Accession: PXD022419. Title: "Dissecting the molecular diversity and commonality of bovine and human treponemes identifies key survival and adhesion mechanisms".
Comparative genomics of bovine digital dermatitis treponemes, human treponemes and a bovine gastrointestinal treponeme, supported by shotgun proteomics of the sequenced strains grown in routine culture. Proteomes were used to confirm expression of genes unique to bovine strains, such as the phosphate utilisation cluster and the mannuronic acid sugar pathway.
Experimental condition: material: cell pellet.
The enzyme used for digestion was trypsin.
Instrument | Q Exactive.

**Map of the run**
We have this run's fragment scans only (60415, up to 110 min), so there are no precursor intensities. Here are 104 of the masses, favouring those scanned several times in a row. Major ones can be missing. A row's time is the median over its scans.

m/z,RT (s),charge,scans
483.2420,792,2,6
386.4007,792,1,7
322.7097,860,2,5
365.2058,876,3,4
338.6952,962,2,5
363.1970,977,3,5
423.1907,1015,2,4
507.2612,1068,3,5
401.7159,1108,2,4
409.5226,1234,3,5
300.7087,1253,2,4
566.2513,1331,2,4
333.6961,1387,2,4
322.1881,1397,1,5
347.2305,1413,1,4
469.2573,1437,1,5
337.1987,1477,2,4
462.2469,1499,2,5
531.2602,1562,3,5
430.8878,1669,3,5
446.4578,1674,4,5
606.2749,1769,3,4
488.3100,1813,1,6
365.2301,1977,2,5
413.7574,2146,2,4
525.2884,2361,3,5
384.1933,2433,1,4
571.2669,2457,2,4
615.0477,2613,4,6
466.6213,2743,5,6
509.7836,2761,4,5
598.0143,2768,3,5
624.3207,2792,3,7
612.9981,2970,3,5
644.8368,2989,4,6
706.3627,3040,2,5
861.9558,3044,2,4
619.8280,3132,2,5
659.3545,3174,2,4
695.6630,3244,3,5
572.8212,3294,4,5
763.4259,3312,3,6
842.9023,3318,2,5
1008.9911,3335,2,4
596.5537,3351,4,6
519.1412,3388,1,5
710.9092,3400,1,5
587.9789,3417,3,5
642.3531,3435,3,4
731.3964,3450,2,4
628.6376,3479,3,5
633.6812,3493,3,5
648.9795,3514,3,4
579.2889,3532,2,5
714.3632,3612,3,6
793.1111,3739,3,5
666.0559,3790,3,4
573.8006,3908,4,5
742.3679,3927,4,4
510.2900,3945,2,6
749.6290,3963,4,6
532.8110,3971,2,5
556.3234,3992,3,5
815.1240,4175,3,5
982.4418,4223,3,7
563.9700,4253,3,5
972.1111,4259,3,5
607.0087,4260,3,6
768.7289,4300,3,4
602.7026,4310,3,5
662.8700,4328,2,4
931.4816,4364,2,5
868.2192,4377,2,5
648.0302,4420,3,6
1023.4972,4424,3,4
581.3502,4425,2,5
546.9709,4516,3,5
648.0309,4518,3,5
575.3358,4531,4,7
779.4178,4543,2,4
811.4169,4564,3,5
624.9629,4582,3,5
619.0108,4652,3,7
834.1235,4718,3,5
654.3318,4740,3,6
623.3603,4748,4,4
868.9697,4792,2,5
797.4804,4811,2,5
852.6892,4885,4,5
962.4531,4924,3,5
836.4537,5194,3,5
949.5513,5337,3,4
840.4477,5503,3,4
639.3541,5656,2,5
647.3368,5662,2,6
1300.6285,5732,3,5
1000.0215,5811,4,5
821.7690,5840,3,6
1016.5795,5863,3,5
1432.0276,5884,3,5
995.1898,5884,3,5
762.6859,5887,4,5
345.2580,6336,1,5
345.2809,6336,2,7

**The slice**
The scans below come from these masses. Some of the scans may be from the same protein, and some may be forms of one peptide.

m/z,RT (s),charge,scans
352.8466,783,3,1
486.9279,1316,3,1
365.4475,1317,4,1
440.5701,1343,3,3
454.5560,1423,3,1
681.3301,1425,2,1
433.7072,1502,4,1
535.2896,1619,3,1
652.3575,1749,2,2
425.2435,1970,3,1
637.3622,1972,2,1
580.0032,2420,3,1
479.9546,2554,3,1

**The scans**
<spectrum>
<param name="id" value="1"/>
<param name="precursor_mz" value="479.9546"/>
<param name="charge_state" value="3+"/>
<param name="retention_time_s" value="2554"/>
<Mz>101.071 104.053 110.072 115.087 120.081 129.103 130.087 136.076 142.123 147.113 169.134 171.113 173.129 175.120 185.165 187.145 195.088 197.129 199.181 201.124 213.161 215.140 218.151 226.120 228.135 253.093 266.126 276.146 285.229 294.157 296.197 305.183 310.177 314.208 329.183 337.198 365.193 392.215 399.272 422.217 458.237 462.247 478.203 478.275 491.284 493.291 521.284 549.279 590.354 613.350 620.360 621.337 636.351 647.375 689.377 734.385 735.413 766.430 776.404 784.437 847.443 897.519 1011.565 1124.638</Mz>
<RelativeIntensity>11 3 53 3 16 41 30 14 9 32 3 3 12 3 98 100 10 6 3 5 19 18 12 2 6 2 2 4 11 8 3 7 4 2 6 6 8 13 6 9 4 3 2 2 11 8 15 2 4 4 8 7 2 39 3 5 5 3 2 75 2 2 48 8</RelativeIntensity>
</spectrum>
First choice: VITIGGIHGVVSSAK
ID confidence: 99%
Assigned peaks: y_1 (147.113); y_2 (218.151); y_3 (305.183); y_4 (392.215); y_5 (491.284); y_6 (590.354); y_7 (647.375); y_8 (784.437); y_9 (897.519); y_11 (1011.565); y_12 (1124.638); y_13++ (613.350); b_2 (213.161); b_3 (314.208); y_1-H2O (129.103); y_1-NH3 (130.087); y_2-NH3 (201.124); y_8-H2O (766.430); b_3-H2O (296.197); a_2 (185.165); int. IG (171.113); int. IT-CO (187.145); int. HG (195.088); int. IT-H2O (197.129); int. IT (215.140); int. IGG (228.135); int. HGV (294.157); int. TIGG (329.183); int. GGIH (365.193); imm(H) (110.072)

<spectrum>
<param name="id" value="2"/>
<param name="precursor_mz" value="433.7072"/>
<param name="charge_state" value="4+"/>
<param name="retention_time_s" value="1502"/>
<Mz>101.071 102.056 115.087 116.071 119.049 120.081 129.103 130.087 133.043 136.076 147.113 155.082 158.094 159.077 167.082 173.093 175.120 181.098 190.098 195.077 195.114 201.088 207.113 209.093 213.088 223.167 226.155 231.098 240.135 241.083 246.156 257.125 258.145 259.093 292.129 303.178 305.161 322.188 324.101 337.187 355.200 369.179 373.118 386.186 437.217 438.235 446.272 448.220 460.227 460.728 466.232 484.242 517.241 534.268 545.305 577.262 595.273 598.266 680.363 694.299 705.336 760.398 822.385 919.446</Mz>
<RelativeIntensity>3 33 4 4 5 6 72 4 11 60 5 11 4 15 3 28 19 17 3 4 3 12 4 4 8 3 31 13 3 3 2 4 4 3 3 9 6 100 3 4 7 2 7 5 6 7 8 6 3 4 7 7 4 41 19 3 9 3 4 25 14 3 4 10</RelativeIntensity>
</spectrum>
First choice: AEEPKEEPKC(+57.02)PDFR
ID confidence: 99%
Assigned peaks: y_1 (175.120); y_2 (322.188); y_3 (437.217); y_4 (534.268); y_5 (694.299); y_7 (919.446); y_7++ (460.227); b_2 (201.088); y_1-NH3 (158.094); y_2-NH3 (305.161); y_4-NH3 (517.241); a_2 (173.093); int. EPK-H2O (337.187); int. EPK (355.200); int. C(+57.02)PD (373.118); int. PKC(+57.02) (386.186); int. EEPK (484.242); int. PKC(+57.02)PD (598.266); imm(E) (102.056); imm(F) (120.081); imm(C(cam)) (133.043)

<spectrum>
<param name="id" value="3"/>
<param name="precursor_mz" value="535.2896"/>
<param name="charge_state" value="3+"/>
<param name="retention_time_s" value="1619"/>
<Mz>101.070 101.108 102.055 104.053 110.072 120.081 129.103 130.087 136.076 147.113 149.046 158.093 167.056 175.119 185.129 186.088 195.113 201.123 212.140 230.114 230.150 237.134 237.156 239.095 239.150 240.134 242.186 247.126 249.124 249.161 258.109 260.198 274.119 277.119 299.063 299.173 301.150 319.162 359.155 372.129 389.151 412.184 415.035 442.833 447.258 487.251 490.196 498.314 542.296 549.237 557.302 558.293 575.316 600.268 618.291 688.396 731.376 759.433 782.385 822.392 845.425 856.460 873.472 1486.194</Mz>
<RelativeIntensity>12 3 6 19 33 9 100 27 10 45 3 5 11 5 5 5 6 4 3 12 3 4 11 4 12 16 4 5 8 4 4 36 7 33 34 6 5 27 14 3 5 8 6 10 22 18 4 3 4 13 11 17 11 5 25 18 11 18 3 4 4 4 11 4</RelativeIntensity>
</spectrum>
First choice: KTQEMINALQKGDK
ID confidence: 99%
Assigned peaks: y_1 (147.113); y_3 (319.162); y_4 (447.258); y_5 (575.316); y_6 (688.396); y_7 (759.433); y_8 (873.472); b_2 (230.150); b_4 (487.251); b_5 (618.291); b_6 (731.376); b_7 (845.425); y_1-H2O (129.103); y_1-NH3 (130.087); y_3-H2O (301.150); y_5-H2O (557.302); y_5-NH3 (558.293); y_8-NH3 (856.460); b_2-H2O (212.140); a_1 (101.108); int. INA (299.173); int. TQE (359.155); int. QEM (389.151); int. TQEM (490.196); imm(Q) (101.070); imm(E) (102.055); imm(M) (104.053)

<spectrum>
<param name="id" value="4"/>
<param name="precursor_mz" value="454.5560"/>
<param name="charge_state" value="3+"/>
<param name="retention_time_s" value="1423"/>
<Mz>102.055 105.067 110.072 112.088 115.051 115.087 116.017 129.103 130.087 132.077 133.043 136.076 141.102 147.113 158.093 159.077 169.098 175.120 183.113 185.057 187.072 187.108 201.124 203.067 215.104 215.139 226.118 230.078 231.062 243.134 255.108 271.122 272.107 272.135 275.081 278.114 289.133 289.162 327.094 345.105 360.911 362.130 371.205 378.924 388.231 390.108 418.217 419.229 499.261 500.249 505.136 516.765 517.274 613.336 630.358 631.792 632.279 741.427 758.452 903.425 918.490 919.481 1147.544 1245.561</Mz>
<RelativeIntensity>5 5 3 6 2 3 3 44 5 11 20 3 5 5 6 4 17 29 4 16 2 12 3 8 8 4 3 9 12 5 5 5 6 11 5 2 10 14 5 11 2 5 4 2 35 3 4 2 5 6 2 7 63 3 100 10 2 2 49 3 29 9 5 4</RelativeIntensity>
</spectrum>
First choice: VDDNC(+57.02)KLEVNR
ID confidence: 99%
Assigned peaks: y_1 (175.120); y_2 (289.162); y_3 (388.231); y_4 (517.274); y_5 (630.358); y_6 (758.452); y_7 (918.490); y_8++ (516.765); y_9 (1147.544); y_10++ (631.792); b_2 (215.104); y_1-NH3 (158.093); y_2-NH3 (272.135); y_3-NH3 (371.205); y_4-H2O (499.261); y_4-NH3 (500.249); y_5-NH3 (613.336); y_6-NH3 (741.427); y_10-NH3 (1245.561); a_2 (187.108); int. DD-CO (203.067); int. LE-CO (215.139); int. DN (230.078); int. DD (231.062); int. LE (243.134); int. NC(+57.02) (275.081); int. C(+57.02)K (289.133); int. DDN (345.105); int. DNC(+57.02) (390.108); int. DDNC(+57.02) (505.136); imm(E) (102.055); imm(R-NH3) (112.088); imm(C(cam)) (133.043)

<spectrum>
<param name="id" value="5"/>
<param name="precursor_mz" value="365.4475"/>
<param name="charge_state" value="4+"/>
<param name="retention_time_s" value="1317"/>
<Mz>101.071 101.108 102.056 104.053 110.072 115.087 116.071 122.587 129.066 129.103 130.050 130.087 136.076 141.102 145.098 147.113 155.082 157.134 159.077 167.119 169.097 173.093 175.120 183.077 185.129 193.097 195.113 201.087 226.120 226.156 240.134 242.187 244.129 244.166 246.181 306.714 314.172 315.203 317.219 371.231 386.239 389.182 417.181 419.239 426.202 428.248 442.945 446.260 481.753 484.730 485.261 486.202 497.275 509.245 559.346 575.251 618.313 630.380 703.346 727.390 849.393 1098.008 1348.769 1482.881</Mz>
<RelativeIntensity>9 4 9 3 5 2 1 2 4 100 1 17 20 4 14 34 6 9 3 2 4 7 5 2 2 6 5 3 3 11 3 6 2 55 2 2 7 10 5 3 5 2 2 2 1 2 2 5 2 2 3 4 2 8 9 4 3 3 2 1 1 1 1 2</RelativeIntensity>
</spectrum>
First choice: LKEMKDAEQAAPK
ID confidence: 99%
Assigned peaks: y_1 (147.113); y_2 (244.166); y_2++ (122.587); y_3 (315.203); y_4 (386.239); b_2 (242.187); b_3 (371.231); y_1-H2O (129.103); y_1-NH3 (130.087); y_2-H2O (226.156); y_5-NH3 (497.275); int. AAP (240.134); imm(Q) (101.071); imm(K) (101.108); imm(E) (102.056); imm(M) (104.053)
Another precursor seems to contribute: TAIEAVK (2+, m/z 366.22): b_2 (173.093); y_2 (246.181); y_3 (317.219); y_4 (446.260); y_5 (559.346); y_6 (630.380)

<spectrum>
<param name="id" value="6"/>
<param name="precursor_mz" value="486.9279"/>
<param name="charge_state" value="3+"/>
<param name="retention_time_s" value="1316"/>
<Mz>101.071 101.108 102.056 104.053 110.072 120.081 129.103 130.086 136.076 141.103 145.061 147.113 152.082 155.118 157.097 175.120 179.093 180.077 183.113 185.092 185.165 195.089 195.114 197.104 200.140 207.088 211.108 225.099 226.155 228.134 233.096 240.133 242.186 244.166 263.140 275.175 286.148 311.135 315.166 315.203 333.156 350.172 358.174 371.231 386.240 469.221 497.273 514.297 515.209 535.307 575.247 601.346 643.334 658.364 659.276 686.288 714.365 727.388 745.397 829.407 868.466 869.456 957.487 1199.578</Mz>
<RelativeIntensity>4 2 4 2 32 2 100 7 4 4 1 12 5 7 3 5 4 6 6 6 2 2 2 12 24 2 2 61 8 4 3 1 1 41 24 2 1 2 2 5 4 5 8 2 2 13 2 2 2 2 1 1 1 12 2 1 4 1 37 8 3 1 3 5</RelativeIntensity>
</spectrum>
Same neutral mass as scan 5, at another charge and at about the same time. The peaks in common include that scan's b_2, b_3, y_1, y_2, y_3 and y_4.
First choice: LKEMKDAEQAAPK
ID confidence: 99%
Assigned peaks: y_1 (147.113); y_2 (244.166); y_3 (315.203); y_4 (386.240); y_5 (514.297); y_6 (643.334); y_8 (829.407); b_2 (242.186); b_3 (371.231); b_6 (745.397); y_1-H2O (129.103); y_1-NH3 (130.086); y_2-H2O (226.155); y_5-NH3 (497.273); y_11-H2O (1199.578); b_6-H2O (727.388); int. AAP (240.133); int. KDA (315.166); imm(Q) (101.071); imm(K) (101.108); imm(E) (102.056); imm(M) (104.053)

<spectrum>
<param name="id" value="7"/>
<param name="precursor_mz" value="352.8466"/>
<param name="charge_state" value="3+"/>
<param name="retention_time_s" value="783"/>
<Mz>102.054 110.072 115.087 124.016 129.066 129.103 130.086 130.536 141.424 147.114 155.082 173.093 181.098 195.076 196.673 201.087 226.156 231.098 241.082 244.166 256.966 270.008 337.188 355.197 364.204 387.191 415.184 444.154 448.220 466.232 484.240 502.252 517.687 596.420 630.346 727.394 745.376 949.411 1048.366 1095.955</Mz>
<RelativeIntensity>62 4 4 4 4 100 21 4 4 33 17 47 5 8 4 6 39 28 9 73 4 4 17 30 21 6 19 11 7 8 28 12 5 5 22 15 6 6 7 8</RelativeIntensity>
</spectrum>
First choice: AEEPKEEPK
ID confidence: 99%
Assigned peaks: y_1 (147.114); y_2 (244.166); y_4 (502.252); y_5 (630.346); y_6 (727.394); y_6++ (364.204); b_2 (201.087); y_1-H2O (129.103); y_1-NH3 (130.086); y_2-H2O (226.156); y_3-H2O (355.197); y_4-H2O (484.240); a_2 (173.093); int. KEE (387.191); imm(E) (102.054)

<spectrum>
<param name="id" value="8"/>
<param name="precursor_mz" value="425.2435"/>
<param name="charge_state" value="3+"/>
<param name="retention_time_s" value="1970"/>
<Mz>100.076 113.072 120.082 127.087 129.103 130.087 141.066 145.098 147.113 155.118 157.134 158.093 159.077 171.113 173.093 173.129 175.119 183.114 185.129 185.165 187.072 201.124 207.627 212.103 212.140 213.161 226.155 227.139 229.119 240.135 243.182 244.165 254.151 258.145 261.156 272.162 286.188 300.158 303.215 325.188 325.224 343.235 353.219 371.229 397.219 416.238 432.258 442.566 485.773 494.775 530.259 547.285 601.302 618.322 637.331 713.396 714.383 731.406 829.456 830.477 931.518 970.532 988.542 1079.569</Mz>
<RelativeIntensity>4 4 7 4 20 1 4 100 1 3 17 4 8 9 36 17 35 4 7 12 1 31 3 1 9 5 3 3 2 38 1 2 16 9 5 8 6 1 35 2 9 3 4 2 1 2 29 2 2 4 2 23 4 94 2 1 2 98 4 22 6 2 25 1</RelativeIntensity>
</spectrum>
First choice: TAIGTVIADEKR
ID confidence: 99%
Assigned peaks: y_1 (175.119); y_2 (303.215); y_3 (432.258); y_4 (547.285); y_5 (618.322); y_6 (731.406); y_7 (830.477); y_8 (931.518); y_9 (988.542); y_9++ (494.775); b_2 (173.093); y_1-NH3 (158.093); y_2-NH3 (286.188); y_3-H2O++ (207.627); y_4-NH3 (530.259); y_5-NH3 (601.302); y_6-H2O (713.396); y_6-NH3 (714.383); y_9-H2O (970.532); y_9-H2O++ (485.773); b_4-H2O (325.188); a_2 (145.098); int. GT-H2O (141.066); int. AI-CO (157.134); int. GT (159.077); int. IG (171.113); int. TV-CO (173.129); int. TV-H2O (183.114); int. AI (185.129); int. VI-CO (185.165); int. AD (187.072); int. TV (201.124); int. VI (213.161); int. EK-H2O (240.135); int. IGT-H2O (254.151); int. EK (258.145); int. IGT (272.162); int. IAD (300.158); int. IGTV (371.229)

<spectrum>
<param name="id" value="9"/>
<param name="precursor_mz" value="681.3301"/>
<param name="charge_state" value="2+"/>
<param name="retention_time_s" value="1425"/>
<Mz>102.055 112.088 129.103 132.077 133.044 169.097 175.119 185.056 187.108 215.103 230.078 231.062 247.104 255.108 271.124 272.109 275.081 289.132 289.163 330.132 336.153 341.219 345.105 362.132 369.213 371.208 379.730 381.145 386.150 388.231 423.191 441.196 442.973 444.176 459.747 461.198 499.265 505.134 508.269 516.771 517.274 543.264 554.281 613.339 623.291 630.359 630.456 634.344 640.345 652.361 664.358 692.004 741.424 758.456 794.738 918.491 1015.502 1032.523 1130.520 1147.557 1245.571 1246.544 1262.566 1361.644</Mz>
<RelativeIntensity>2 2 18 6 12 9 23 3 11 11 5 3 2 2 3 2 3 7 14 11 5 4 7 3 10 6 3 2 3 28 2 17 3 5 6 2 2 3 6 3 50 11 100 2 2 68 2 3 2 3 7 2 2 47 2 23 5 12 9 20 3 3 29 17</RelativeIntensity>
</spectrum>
Same neutral mass as scan 4, at another charge and at about the same time. Recurring here: that scan's y_2, y_3, y_4, y_5, y_6, y_7, y_8++ and y_9.
First choice: VDDNC(+57.02)KLEVNR
ID confidence: 99%
Assigned peaks: y_1 (175.119); y_2 (289.163); y_3 (388.231); y_4 (517.274); y_5 (630.359); y_6 (758.456); y_6++ (379.730); y_7 (918.491); y_7++ (459.747); y_8 (1032.523); y_8++ (516.771); y_9 (1147.557); b_2 (215.103); b_3 (330.132); b_4 (444.176); b_7++ (423.191); y_3-NH3 (371.208); y_4-H2O (499.265); y_5-NH3 (613.339); y_6-NH3 (741.424); y_8-NH3 (1015.502); y_9-NH3 (1130.520); y_10-NH3 (1245.571); a_2 (187.108); prec (1361.644); int. DN (230.078); int. DD (231.062); int. NC(+57.02) (275.081); int. C(+57.02)K (289.132); int. DDN (345.105); int. DDNC(+57.02) (505.134); imm(E) (102.055); imm(R-NH3) (112.088); imm(C(cam)) (133.044)

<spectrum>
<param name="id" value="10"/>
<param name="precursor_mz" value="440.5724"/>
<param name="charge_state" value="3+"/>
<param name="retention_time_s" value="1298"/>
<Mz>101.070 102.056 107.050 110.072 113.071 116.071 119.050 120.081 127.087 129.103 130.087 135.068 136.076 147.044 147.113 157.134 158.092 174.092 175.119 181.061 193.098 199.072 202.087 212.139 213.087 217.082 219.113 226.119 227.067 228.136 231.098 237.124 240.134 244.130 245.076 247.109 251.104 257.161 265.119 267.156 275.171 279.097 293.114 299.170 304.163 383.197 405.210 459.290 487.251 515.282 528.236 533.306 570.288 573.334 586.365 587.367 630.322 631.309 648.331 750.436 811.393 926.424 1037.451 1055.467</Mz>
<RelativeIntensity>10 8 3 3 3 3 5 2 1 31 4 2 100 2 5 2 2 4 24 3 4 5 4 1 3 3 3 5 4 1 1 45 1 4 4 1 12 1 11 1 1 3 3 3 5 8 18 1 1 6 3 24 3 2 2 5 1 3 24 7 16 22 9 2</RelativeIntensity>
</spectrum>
First choice: KTQEM(+15.99)INALQK
ID confidence: 90%
Assigned peaks: y_1 (147.113); y_2 (275.171); y_4 (459.290); y_5 (573.334); b_4 (487.251); b_4++ (244.130); y_1-H2O (129.103); y_1-NH3 (130.087); y_2-H2O (257.161); b_2-H2O (212.139); b_5-CH4SO (570.288); imm(Q) (101.070); imm(E) (102.056)
Another precursor seems to contribute: TYEDYDKTER (3+, m/z 440.53): y_1 (175.119); b_2 (265.119); y_2 (304.163); y_3 (405.210); y_4 (533.306); y_5 (648.331); y_6 (811.393); y_7 (926.424); y_8 (1055.467)

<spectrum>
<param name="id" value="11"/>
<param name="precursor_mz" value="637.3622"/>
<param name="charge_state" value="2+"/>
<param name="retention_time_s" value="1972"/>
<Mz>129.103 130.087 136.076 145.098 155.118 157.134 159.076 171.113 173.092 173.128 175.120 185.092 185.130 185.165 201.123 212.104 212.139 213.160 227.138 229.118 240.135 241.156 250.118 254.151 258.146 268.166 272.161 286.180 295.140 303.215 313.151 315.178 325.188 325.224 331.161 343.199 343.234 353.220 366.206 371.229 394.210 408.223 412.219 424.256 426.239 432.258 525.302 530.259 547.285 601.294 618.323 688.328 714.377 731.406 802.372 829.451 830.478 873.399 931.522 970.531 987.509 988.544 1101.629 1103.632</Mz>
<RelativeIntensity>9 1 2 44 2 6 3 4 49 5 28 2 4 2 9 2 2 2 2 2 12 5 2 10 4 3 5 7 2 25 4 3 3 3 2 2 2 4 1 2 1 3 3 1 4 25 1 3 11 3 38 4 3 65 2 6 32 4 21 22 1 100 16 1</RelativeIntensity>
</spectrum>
The same neutral mass as scan 8, at another charge and at about the same time. Shared peaks include that scan's y_2, y_3, y_4, y_5, y_6, y_7, y_8 and y_9.
First choice: TAIGTVIADEKR
ID confidence: 99%
Assigned peaks: y_1 (175.120); y_2 (303.215); y_3 (432.258); y_4 (547.285); y_5 (618.323); y_6 (731.406); y_6++ (366.206); y_7 (830.478); y_8 (931.522); y_9 (988.544); y_10 (1101.629); b_2 (173.092); b_3 (286.180); b_4 (343.199); y_4-NH3 (530.259); y_5-NH3 (601.294); y_6-NH3 (714.377); y_9-H2O (970.531); b_3-H2O (268.166); b_4-H2O (325.188); b_5-H2O (426.239); b_6-H2O (525.302); a_2 (145.098); int. AI-CO (157.134); int. GT (159.076); int. IG (171.113); int. TV-CO (173.128); int. AI (185.130); int. VI-CO (185.165); int. TV (201.123); int. VI (213.160); int. EK-H2O (240.135); int. IGT-H2O (254.151); int. EK (258.146); int. IGT (272.161); int. IGTV (371.229)

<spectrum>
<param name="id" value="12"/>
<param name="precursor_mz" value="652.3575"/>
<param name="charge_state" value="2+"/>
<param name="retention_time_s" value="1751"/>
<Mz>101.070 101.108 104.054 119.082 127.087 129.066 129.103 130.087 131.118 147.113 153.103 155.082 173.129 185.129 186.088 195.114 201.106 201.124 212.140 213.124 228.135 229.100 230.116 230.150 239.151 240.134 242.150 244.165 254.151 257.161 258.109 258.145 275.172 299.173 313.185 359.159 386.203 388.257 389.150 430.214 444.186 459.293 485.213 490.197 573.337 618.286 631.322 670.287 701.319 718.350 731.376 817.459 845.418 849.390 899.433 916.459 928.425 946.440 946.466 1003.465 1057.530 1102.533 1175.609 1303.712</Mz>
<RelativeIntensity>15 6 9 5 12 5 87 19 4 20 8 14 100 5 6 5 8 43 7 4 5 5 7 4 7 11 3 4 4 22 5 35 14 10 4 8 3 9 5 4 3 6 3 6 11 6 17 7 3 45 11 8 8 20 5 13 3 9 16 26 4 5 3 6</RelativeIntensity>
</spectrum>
Against scan 10, this peptide measures about 15.99 Da lighter. The peaks in common include scan 10's y_1, y_2, y_4 and y_5.
First choice: KTQEMINALQK
ID confidence: 99%
Assigned peaks: y_1 (147.113); y_2 (275.172); y_3 (388.257); y_4 (459.293); y_5 (573.337); y_7 (817.459); y_10 (1175.609); b_2 (230.150); b_5 (618.286); b_6 (731.376); b_7 (845.418); b_8 (916.459); y_1-H2O (129.103); y_1-NH3 (130.087); y_2-H2O (257.161); y_2-NH3 (258.145); y_9-NH3 (1057.530); b_2-H2O (212.140); b_2-NH3 (213.124); b_8-NH3 (899.433); a_1 (101.108); prec (1303.712); int. INA (299.173); int. ALQ (313.185); int. TQE (359.159); int. QEM (389.150); int. MINA (430.214); int. TQEM (490.197); imm(Q) (101.070); imm(M) (104.054)
Another precursor seems to contribute: SIVGPMSGGNQQK (2+, m/z 651.83): b_2 (201.124); y_7 (718.350); y_8 (849.390); y_9 (946.440); y_10 (1003.465); y_11 (1102.533)

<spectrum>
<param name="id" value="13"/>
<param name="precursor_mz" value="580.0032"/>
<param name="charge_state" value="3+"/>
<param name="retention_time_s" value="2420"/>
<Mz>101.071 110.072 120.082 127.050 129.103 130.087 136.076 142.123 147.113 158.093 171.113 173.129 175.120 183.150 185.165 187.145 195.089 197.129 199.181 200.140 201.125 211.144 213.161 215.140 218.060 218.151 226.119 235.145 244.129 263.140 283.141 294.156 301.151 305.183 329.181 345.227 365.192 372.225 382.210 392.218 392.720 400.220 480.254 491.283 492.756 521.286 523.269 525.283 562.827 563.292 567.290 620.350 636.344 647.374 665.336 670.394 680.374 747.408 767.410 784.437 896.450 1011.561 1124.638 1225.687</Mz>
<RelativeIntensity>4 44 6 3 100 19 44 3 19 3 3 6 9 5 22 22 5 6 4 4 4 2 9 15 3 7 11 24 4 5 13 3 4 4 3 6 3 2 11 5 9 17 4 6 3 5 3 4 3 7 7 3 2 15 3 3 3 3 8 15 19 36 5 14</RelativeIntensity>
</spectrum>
Relative to scan 1, the neutral mass is about 300.15 Da heavier. Recurring here: that scan's y_2, y_3, y_4, y_5, y_7, y_8, y_11 and y_12.
First choice: GDKVITIGGIHGVVSSAK
ID confidence: 99%
Assigned peaks: y_1 (147.113); y_2 (218.151); y_3 (305.183); y_4 (392.218); y_5 (491.283); y_7 (647.374); y_8 (784.437); y_8++ (392.720); y_11 (1011.561); y_12 (1124.638); y_12++ (562.827); y_13 (1225.687); b_3 (301.151); b_4 (400.220); y_1-H2O (129.103); y_1-NH3 (130.087); y_2-H2O (200.140); y_2-NH3 (201.125); y_8-NH3 (767.410); b_3-H2O (283.141); b_4-H2O (382.210); a_4 (372.225); int. HGV (294.156); int. TIGG (329.181); int. GGIH (365.192); imm(H) (110.072)
Another precursor seems to contribute: YVESLSAYAR (2+, m/z 579.80): y_1 (175.120); b_2 (263.140); y_4 (480.254); y_5 (567.290); y_6 (680.374); y_8 (896.450)

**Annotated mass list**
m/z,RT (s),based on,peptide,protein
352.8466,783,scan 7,AEEPKEEPK,yajC
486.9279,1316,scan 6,LKEMKDAEQAAPK,yajC
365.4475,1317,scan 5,LKEMKDAEQAAPK,yajC
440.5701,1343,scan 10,KTQEM(+15.99)INALQK,yajC
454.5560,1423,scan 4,VDDNC(+57.02)KLEVNR,yajC
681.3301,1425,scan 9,VDDNC(+57.02)KLEVNR,yajC
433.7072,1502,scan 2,AEEPKEEPKC(+57.02)PDFR,yajC
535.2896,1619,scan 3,KTQEMINALQKGDK,yajC
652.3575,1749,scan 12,KTQEMINALQK,yajC
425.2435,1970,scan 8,TAIGTVIADEKR,yajC
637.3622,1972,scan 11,TAIGTVIADEKR,yajC
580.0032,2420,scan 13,GDKVITIGGIHGVVSSAK,yajC
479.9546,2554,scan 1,VITIGGIHGVVSSAK,yajC

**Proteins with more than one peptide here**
- Scans 1, 2, 3, 4, 5, 6, 7, 8, 9, 10, 11, 12 and 13: 9 peptides of Sec translocon accessory complex subunit YajC (yajC, A0A0B7GY68, Treponema phagedenis). These scans cover residues 42-70, 78-113 and 126-139 of its 139 residues.